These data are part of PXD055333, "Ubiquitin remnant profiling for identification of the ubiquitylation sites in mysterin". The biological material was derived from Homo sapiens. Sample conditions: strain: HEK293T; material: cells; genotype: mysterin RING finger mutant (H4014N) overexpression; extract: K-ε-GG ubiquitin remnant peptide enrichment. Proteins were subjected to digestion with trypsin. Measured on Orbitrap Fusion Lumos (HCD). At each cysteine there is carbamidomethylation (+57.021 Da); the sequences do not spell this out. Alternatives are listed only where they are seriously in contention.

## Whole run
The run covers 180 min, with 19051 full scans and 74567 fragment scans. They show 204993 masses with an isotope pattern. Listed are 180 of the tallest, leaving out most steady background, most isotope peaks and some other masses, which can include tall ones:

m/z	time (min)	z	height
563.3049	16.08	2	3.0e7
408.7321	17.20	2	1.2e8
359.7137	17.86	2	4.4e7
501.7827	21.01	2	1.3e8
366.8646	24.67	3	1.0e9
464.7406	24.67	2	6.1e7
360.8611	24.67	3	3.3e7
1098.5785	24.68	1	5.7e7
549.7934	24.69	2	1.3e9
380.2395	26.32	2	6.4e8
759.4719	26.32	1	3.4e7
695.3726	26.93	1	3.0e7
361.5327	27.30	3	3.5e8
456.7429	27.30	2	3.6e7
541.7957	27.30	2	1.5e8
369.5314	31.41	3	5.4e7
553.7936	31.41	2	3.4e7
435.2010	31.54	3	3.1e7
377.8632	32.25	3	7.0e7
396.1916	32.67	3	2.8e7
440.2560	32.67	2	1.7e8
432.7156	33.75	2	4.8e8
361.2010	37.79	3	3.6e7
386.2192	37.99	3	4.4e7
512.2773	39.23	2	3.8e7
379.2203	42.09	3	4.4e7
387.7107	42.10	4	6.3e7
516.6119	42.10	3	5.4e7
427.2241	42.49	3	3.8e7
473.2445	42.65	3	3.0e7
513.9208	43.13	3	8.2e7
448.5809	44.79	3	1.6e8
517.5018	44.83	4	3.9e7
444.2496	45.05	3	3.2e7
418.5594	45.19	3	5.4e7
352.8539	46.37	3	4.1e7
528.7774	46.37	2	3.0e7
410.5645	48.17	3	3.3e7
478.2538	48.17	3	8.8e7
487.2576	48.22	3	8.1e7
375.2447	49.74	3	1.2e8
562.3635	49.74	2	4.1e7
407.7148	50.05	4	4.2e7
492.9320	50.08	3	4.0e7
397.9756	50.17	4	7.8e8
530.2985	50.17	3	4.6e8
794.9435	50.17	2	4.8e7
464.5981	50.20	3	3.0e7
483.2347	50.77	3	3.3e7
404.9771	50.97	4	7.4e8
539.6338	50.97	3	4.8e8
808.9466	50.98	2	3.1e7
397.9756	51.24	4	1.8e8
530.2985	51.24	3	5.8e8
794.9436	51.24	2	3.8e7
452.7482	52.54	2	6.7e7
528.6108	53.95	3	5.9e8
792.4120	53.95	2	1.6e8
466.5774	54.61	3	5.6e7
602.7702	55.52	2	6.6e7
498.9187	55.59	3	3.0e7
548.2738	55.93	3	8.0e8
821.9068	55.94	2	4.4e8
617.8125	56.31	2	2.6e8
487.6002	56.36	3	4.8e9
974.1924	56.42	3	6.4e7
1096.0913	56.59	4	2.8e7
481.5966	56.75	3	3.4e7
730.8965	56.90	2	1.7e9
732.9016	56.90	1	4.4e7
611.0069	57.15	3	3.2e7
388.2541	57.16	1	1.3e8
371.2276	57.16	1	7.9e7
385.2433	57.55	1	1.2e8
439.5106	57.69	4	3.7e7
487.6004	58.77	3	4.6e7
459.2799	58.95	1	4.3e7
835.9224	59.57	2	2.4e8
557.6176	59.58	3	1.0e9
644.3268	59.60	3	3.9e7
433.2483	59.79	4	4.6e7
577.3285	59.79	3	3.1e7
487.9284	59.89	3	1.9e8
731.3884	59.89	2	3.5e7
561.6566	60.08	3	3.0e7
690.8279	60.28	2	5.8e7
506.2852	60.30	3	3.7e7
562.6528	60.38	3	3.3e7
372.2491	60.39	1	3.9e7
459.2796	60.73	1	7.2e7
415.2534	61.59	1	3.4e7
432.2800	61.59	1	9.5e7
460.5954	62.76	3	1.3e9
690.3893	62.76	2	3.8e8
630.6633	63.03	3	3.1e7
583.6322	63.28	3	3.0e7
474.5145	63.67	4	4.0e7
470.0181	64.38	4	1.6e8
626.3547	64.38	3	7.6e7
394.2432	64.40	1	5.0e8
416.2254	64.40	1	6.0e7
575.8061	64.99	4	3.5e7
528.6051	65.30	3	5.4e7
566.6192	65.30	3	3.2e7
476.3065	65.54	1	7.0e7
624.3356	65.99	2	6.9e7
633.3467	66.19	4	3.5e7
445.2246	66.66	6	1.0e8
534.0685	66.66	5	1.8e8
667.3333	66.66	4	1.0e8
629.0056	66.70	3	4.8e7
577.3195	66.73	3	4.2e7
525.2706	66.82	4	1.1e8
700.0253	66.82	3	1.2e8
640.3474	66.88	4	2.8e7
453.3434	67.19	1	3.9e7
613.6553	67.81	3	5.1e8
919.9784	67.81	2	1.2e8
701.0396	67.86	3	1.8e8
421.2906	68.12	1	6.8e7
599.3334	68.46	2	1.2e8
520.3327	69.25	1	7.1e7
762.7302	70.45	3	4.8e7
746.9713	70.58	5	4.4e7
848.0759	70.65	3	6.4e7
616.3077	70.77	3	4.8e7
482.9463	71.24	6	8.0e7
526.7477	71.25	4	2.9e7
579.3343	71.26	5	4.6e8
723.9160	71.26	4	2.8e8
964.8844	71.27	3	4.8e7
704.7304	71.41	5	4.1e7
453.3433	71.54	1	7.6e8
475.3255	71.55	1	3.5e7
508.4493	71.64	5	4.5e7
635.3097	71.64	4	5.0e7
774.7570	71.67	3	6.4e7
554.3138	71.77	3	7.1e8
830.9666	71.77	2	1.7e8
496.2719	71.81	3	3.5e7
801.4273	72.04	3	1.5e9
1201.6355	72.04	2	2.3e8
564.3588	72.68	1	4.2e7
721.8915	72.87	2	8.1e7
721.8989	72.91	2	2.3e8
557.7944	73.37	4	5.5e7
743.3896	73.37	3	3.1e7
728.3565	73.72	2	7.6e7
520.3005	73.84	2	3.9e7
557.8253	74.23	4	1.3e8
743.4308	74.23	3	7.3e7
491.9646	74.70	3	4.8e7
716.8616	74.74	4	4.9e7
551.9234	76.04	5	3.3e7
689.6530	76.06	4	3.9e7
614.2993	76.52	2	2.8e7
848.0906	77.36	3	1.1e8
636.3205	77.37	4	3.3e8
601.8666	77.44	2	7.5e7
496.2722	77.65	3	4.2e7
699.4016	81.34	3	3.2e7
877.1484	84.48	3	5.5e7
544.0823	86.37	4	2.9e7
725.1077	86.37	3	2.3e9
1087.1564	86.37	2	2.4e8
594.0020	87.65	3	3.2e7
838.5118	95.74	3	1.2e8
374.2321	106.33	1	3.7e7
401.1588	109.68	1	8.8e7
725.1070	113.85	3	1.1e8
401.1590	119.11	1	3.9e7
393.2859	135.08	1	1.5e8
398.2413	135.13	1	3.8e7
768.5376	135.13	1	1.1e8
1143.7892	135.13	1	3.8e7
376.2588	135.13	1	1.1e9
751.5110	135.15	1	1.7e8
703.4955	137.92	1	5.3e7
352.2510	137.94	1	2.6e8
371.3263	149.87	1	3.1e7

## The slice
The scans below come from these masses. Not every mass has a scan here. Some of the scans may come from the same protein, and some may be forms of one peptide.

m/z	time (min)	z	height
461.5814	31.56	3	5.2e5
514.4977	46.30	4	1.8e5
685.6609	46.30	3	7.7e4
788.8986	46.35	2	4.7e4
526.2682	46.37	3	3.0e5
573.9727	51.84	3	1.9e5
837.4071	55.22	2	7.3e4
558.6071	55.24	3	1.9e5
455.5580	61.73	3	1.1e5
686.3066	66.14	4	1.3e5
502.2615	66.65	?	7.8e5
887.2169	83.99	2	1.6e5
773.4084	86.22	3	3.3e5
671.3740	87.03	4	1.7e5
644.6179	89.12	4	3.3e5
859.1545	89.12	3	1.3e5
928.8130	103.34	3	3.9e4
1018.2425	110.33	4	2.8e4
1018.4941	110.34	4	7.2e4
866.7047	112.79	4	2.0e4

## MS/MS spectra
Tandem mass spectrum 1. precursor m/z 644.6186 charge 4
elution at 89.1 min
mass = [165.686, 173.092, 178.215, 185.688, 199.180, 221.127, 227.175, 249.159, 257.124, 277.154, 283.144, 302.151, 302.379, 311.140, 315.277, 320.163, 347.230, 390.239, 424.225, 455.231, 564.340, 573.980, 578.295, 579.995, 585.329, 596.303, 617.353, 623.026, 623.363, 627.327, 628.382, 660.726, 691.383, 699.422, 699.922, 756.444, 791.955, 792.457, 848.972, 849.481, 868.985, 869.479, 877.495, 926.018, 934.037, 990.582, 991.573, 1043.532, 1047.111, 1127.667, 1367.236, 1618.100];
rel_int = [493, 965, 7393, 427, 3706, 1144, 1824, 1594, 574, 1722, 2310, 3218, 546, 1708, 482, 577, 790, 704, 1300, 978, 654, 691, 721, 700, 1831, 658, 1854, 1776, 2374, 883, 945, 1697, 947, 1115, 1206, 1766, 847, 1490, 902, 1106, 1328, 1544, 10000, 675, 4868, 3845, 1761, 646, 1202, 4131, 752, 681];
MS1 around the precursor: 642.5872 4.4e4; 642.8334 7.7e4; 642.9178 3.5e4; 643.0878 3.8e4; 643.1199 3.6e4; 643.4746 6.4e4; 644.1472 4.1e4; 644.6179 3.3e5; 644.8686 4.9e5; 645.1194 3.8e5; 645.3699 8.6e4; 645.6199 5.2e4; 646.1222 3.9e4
Peak labels: b2 at 173.092, int. LL-CO at 199.180, int. LL at 227.175, int. YL-CO at 249.159, int. ANA at 257.124, int. YL at 277.154, int. FY-CO at 283.144, b3-H2O at 302.151, int. FY at 311.140, b3 at 320.163, y3 at 347.230, int. YLL at 390.239, int. FYL at 424.225, y10(2+) at 564.340, b5-H2O at 578.295, y17(3+) at 585.329, b5 at 596.303, y18(3+) at 623.026, y18(3+) 13C at 623.363, y11(2+) at 628.382, y19(3+) at 660.726, b6-H2O at 691.383, y13(2+) at 699.422, y13(2+) 13C at 699.922, y14(2+) at 756.444, y15(2+) at 791.955, y15(2+) 13C at 792.457, y16(2+) at 848.972, y16(2+) 13C at 849.481, y17-NH3(2+) at 868.985, y17-NH3(2+) 13C at 869.479, y17(2+) at 877.495, y18(2+) at 934.037, y19(2+) at 990.582, y20(2+) at 1047.111, y10 at 1127.667
Potential peptides:
* ATFYLLIGNANAAKPDLDKVISLK, firm
Protein: Mitochondrial import receptor subunit TOM70 (TOMM70, O94826)

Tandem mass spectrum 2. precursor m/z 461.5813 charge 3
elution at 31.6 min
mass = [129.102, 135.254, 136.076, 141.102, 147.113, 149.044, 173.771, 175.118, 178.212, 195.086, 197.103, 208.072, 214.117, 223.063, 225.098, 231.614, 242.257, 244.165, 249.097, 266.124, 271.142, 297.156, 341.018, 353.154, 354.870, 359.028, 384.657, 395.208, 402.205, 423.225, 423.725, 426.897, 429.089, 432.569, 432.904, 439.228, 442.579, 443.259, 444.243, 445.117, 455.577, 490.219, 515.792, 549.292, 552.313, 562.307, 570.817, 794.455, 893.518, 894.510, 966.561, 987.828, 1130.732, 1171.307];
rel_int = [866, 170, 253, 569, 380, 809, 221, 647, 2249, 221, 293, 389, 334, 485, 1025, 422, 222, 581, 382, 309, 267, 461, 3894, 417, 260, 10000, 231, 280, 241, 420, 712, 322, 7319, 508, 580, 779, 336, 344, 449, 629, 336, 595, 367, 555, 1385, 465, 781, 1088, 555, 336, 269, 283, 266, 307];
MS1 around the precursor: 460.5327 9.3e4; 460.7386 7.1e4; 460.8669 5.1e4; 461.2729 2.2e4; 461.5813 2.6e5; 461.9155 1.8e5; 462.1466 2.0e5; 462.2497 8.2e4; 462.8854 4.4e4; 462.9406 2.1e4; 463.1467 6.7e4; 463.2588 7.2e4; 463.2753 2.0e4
Peak labels: imm Y at 136.076, y1 at 175.118, a2 at 197.103, b2 at 225.098, b3 at 353.154, y9(3+) at 432.569, y9(3+) 13C at 432.904, y3 at 439.228, parent-H2O(3+) at 455.577, b4 at 490.219, y7(2+) at 515.792, y4 at 552.313, y8-H2O(2+) at 570.817, y5 at 794.455, y6 at 893.518
Potential peptides:
* SHQHVK[GG]ITYR, firm
Protein: Vitamin K-dependent gamma-carboxylase (GGCX, P38435)

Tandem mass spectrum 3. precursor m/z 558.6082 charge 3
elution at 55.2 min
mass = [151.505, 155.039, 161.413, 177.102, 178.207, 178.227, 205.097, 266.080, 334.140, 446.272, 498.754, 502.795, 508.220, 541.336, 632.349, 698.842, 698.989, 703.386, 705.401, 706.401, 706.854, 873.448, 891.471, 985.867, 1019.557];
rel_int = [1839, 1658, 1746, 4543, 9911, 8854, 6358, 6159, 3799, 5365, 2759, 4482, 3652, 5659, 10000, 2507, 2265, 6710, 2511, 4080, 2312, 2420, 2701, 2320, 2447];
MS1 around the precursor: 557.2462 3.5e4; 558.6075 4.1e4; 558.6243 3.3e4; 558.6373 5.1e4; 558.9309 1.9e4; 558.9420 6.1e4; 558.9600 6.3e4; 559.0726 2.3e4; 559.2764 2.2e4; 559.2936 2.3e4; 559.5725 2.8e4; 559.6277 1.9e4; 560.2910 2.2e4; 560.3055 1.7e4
Peak labels: a2 at 177.102, b2 at 205.097, y2 at 266.080, b3 at 334.140, y3 at 508.220
Potential peptides:
* FGELLNHVQQK[GG]CS, good
Protein: Glutamine and serine-rich protein 1 (QSER1, Q2KHR3)

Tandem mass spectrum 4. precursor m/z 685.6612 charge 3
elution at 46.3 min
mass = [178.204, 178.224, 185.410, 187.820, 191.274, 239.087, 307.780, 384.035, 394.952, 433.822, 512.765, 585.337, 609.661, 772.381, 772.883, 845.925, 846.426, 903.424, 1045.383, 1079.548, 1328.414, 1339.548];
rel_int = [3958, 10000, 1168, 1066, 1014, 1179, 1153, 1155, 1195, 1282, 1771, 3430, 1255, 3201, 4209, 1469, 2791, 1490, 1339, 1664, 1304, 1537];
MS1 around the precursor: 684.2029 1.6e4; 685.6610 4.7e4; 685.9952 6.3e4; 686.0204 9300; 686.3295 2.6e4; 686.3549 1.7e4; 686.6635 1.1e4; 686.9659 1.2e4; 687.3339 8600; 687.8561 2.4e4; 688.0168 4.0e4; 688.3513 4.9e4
Peak labels: y9(2+) at 512.765, y5 at 585.337, y12(2+) at 772.381, y12(2+) 13C at 772.883, y13(2+) at 845.925, y13(2+) 13C at 846.426
Potential peptides:
* YSNFYNK[GG]SQSHPALER, good
Protein: Cullin-7 (CUL7, Q14999)

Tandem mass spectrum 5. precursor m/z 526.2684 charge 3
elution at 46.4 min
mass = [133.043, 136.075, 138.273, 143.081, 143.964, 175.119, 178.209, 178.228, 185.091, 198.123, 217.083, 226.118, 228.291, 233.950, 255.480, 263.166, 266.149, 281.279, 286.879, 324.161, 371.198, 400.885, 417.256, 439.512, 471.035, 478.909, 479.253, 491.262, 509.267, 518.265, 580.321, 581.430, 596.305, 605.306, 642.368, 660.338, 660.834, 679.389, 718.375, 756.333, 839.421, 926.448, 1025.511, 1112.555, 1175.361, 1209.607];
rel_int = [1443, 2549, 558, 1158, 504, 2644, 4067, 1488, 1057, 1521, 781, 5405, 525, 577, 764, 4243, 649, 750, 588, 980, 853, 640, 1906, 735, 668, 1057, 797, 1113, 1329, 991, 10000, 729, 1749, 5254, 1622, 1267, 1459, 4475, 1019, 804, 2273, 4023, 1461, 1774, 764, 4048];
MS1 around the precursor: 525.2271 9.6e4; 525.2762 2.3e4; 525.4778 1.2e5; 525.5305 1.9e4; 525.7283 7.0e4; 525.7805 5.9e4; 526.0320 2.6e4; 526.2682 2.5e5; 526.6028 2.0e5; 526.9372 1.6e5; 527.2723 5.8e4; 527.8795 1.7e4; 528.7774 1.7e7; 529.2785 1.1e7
Peak labels: imm C(cam) at 133.043, imm Y at 136.075, b2 at 143.081, y1 at 175.119, int. PS at 185.091, int. PQ-CO at 198.123, int. PQ at 226.118, y2 at 417.256, y11(3+) at 478.909, y3 at 580.321, y9-H2O(2+) at 596.305, y9(2+) at 605.306, y10-H2O(2+) at 660.338, y10-H2O(2+) 13C at 660.834, y4 at 679.389, y5 at 839.421, y6 at 926.448, y7 at 1025.511, y8 at 1112.555, y9 at 1209.607
Potential peptides:
* AAPQPSVSCVYK[GG]R, firm
Protein: Vitamin K-dependent gamma-carboxylase (GGCX, P38435)

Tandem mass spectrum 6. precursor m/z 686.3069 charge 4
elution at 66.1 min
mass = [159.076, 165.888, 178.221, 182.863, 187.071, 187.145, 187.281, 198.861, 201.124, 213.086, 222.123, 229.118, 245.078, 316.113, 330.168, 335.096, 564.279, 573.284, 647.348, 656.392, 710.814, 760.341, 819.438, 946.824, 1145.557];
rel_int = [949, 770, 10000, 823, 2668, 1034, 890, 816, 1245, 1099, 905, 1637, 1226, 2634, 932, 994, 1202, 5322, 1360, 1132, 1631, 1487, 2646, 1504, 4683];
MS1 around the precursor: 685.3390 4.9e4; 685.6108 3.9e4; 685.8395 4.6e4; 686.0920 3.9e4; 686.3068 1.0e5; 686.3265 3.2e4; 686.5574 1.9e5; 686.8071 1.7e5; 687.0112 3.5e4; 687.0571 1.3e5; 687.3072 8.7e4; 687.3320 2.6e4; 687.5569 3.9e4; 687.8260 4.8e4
Peak labels: a2 at 159.076, b2 at 187.071, int. ID-CO at 201.124, int. PD at 213.086, int. ID at 229.118, int. DE at 245.078, b3 at 316.113, y10-H2O(2+) at 564.279, y10(2+) at 573.284, y5 at 647.348, y7 at 819.438, y10 at 1145.557
Potential peptides:
* ADEMYDK[GG]CIDLEPDNATTYVHK, tentative
Protein: Mitochondrial import receptor subunit TOM70 (TOMM70, O94826), if the peptide is right

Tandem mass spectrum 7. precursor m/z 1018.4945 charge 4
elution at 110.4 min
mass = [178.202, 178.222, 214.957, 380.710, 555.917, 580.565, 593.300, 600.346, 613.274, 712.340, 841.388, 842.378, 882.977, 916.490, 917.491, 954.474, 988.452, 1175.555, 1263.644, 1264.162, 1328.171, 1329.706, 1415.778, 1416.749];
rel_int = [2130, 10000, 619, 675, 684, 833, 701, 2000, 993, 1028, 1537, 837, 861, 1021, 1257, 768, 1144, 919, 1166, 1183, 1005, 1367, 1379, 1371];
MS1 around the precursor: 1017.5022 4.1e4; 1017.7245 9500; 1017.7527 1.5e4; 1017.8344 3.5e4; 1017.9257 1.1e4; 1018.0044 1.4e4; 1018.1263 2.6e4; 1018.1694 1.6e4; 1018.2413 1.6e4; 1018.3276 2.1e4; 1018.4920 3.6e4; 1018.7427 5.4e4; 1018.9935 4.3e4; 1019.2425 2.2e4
Peak labels: y5 at 600.346, b5 at 613.274, b6 at 712.340, b7 at 841.388, y8 at 916.490, y8 13C at 917.491, b8 at 988.452, y12 at 1415.778
Potential peptides:
* HFNDVVEFGENQEFTDDIEYLLSGLK[GG]STQPLNTR picked at isotope +1, tentative
Protein: Wings apart-like protein homolog (WAPL, Q7Z5K2), if the peptide is right

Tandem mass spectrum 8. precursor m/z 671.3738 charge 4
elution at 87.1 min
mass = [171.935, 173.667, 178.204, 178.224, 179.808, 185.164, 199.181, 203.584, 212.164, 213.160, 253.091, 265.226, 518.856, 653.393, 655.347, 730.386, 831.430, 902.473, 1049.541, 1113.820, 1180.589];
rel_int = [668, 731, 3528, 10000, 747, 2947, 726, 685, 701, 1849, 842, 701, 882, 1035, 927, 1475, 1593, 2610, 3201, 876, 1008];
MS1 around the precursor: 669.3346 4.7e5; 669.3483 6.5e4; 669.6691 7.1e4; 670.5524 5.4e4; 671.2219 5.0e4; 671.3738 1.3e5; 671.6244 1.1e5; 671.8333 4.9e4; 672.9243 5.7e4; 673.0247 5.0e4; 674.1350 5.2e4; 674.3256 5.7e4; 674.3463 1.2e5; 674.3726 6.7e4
Peak labels: a2 at 185.164, b2 at 213.160, y6 at 730.386, y7 at 831.430, y8 at 902.473, y9 at 1049.541
Potential peptides:
* LVLIGSNHSLPFLK[GG]FATNEAIQR, tentative
Protein: Protein transport protein Sec16A (SEC16A, O15027), if the peptide is right

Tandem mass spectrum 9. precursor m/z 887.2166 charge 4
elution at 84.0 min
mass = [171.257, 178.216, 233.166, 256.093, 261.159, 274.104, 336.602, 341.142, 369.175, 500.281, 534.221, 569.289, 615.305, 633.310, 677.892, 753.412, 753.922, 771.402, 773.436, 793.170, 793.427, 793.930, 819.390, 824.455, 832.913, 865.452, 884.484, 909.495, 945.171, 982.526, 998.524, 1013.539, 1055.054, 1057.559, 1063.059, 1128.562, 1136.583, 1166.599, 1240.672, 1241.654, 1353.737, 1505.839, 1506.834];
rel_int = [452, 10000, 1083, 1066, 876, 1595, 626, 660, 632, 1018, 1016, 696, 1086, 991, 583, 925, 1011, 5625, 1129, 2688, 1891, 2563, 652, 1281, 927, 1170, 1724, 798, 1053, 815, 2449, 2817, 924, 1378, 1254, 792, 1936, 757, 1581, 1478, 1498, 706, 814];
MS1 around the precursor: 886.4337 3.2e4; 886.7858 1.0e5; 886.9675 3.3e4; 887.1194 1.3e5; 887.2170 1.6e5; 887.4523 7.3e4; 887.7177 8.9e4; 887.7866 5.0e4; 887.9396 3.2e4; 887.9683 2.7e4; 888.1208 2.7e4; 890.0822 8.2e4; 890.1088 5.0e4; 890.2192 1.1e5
Peak labels: a2 at 233.166, b2 at 261.159, y12(2+) at 753.412, y26(4+) at 793.170, y26(4+) 13C at 793.427, y14(2+) at 824.455, y7 at 909.495, y20(2+) at 1166.599, y12 at 1505.839, y12 13C at 1506.834
Potential peptides:
* LFDPQLK[GG]EKPEEESLAAPTWLVHLQQVER picked at isotope +1, speculative
* LFDPQLKEK[GG]PEEESLAAPTWLVHLQQVER picked at isotope +1, speculative
The peaks do not settle the modification site.
Protein: Protein transport protein Sec16A (SEC16A, O15027), if the peptide is right

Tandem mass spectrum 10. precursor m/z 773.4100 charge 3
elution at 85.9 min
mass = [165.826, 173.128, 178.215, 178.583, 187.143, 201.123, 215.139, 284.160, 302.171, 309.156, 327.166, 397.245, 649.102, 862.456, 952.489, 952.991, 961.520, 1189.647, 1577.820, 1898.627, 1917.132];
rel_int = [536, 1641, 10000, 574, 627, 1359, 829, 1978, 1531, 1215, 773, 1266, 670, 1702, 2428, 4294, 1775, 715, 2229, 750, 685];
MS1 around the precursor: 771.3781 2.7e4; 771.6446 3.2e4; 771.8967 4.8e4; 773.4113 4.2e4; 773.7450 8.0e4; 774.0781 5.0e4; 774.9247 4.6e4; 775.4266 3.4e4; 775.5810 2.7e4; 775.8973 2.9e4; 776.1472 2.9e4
Peak labels: a2 at 173.128, int. TI-CO at 187.143, b2 at 201.123, int. TI at 215.139, b3-H2O at 284.160, b3 at 302.171, int. PTQ-H2O at 309.156, int. PTQ at 327.166, b4-H2O at 397.245, y6 at 862.456, y15(2+) at 952.489, y15(2+) 13C at 952.991, y7 at 961.520, y9 at 1189.647, y12 at 1577.820
Potential peptides:
* TVTIPTQPYQDIVTALK[GG]CR, good
Protein: Wings apart-like protein homolog (WAPL, Q7Z5K2)

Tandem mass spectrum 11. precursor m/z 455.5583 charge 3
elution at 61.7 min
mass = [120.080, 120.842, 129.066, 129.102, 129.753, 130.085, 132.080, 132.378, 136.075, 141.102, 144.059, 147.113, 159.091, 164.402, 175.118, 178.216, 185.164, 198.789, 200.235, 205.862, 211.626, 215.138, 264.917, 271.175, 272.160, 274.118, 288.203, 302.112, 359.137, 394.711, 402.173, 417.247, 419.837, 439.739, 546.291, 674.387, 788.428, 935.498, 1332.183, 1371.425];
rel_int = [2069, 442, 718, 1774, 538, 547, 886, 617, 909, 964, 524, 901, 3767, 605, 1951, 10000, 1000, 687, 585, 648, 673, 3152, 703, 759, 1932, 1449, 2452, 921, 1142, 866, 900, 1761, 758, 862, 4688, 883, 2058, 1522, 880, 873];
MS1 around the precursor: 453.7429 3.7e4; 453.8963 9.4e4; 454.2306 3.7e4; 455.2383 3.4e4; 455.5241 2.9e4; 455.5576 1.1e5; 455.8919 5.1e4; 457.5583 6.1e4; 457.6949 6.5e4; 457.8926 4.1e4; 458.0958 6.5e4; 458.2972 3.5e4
Peak labels: imm F at 120.080, b2 at 129.066, imm W at 159.091, y1 at 175.118, y2-NH3 at 271.175, y2 at 288.203, int. GDW at 359.137, y5(2+) at 394.711, y3 at 417.247, y4 at 546.291, y5 at 788.428, y6 at 935.498
Potential peptides:
* AGDWFK[GG]EELR, firm
Protein: Wings apart-like protein homolog (WAPL, Q7Z5K2)

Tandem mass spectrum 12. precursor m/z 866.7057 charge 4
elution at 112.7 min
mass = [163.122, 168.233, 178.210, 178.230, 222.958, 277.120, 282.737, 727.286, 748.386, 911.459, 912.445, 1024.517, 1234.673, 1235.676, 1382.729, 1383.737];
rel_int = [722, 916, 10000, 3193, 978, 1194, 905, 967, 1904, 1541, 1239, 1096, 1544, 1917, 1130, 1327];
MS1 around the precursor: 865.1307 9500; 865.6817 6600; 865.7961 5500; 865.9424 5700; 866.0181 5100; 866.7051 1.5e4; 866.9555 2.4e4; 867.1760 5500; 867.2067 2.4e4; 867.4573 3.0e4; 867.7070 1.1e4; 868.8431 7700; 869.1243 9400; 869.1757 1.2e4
Peak labels: y6 at 748.386, y7 at 911.459, y8 at 1024.517, y10 at 1234.673, y10 13C at 1235.676, b14 at 1382.729, b14 13C at 1383.737
Potential peptides:
* FDSVGGLSNHIAALK[GG]EMVVFPLLYPEVFEK, tentative
Protein: ATPase family AAA domain-containing protein 2 (ATAD2, Q6PL18), if the peptide is right

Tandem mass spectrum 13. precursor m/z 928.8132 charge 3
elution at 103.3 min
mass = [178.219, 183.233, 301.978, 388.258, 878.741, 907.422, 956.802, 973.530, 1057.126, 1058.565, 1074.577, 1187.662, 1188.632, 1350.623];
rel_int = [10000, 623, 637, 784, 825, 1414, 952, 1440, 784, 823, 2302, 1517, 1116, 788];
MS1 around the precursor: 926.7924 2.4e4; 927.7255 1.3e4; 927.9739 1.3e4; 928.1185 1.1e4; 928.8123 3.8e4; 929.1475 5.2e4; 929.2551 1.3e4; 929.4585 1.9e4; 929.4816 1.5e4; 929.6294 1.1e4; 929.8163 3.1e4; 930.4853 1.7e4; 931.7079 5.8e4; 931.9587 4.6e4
Peak labels: y3 at 388.258, y9 at 973.530, y10 at 1074.577, y11 at 1187.662
Potential peptides:
* YSGVNQSMLFDK[GG]LITNTAEAVLQK, tentative
Protein: ATPase family AAA domain-containing protein 2 (ATAD2, Q6PL18), if the peptide is right

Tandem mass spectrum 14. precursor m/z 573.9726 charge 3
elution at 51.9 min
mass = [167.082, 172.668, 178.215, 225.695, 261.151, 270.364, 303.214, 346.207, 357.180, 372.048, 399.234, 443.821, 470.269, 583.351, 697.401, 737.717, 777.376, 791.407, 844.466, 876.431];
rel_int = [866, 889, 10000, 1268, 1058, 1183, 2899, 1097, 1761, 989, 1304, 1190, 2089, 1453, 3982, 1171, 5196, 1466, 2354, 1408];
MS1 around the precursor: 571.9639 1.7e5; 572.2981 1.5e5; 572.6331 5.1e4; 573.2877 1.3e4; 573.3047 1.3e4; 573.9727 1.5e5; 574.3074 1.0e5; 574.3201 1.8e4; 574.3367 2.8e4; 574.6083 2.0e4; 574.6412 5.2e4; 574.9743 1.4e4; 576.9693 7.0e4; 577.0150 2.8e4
Peak labels: y2 at 303.214, b3 at 399.234, b4 at 470.269, b5 at 583.351, b6 at 697.401, y6 at 777.376, b7 at 844.466, y7 at 876.431
Potential peptides:
* K[GG]GVAINFVTEEDKR, firm
Protein: Eukaryotic initiation factor 4A-II (EIF4A2, Q14240)

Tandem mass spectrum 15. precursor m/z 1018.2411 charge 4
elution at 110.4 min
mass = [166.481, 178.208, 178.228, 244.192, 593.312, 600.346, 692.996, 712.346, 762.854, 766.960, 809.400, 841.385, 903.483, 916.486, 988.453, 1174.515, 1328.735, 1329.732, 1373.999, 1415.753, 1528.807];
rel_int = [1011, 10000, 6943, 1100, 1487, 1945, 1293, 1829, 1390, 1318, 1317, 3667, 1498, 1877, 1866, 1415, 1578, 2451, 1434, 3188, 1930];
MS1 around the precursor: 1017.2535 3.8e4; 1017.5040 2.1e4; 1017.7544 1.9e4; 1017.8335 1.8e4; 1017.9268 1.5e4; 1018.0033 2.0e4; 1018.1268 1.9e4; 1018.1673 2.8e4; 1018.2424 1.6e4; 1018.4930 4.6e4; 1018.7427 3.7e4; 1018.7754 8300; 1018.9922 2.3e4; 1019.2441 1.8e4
Peak labels: y5 at 600.346, b6 at 712.346, b7 at 841.385, y8 at 916.486, b8 at 988.453, b10 at 1174.515, y11 at 1328.735, y11 13C at 1329.732, y12 at 1415.753
Potential peptides:
* HFNDVVEFGENQEFTDDIEYLLSGLK[GG]STQPLNTR, tentative
Protein: Wings apart-like protein homolog (WAPL, Q7Z5K2), if the peptide is right

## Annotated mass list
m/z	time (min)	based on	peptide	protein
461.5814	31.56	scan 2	SHQHVK[GG]ITYR	GGCX
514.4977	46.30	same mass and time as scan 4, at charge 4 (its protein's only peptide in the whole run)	YSNFYNK[GG]SQSHPALER	CUL7 (rests on one peptide)
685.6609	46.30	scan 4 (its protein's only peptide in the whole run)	YSNFYNK[GG]SQSHPALER	CUL7 (rests on one peptide)
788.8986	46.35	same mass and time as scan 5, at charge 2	AAPQPSVSCVYK[GG]R	GGCX
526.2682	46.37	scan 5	AAPQPSVSCVYK[GG]R	GGCX
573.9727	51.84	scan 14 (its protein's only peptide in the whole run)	K[GG]GVAINFVTEEDKR	EIF4A2 (rests on one peptide)
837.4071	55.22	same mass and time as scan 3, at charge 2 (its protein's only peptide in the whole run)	FGELLNHVQQK[GG]CS	QSER1 (rests on one peptide)
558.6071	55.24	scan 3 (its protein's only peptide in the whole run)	FGELLNHVQQK[GG]CS	QSER1 (rests on one peptide)
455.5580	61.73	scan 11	AGDWFK[GG]EELR	WAPL
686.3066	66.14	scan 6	ADEMYDK[GG]CIDLEPDNATTYVHK (uncertain)	TOMM70, if the peptide is right
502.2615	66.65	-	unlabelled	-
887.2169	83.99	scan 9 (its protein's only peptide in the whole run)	LFDPQLK[GG]EKPEEESLAAPTWLVHLQQVER picked at isotope +1 (only a guess)	SEC16A, if the peptide is right (rests on one peptide)
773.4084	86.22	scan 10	TVTIPTQPYQDIVTALK[GG]CR	WAPL
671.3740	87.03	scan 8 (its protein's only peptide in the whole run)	LVLIGSNHSLPFLK[GG]FATNEAIQR (uncertain)	SEC16A, if the peptide is right (rests on one peptide)
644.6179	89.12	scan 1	ATFYLLIGNANAAKPDLDKVISLK	TOMM70
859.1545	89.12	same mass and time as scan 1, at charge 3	ATFYLLIGNANAAKPDLDKVISLK	TOMM70
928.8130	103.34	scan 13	YSGVNQSMLFDK[GG]LITNTAEAVLQK (uncertain)	ATAD2, if the peptide is right
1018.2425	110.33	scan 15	HFNDVVEFGENQEFTDDIEYLLSGLK[GG]STQPLNTR (uncertain)	WAPL, if the peptide is right
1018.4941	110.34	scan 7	HFNDVVEFGENQEFTDDIEYLLSGLK[GG]STQPLNTR picked at isotope +1 (uncertain)	WAPL, if the peptide is right
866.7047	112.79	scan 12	FDSVGGLSNHIAALK[GG]EMVVFPLLYPEVFEK (uncertain)	ATAD2, if the peptide is right

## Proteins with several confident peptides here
- Scans 2 and 5: 2 peptides of Vitamin K-dependent gamma-carboxylase (GGCX, P38435). These scans cover residues 335-347 and 407-416 of its 758 residues.
- Scans 10 and 11: 2 peptides of Wings apart-like protein homolog (WAPL, Q7Z5K2). These scans cover residues 608-626 and 807-816 of its 1190 residues. Scans 7 and 15 may belong here too.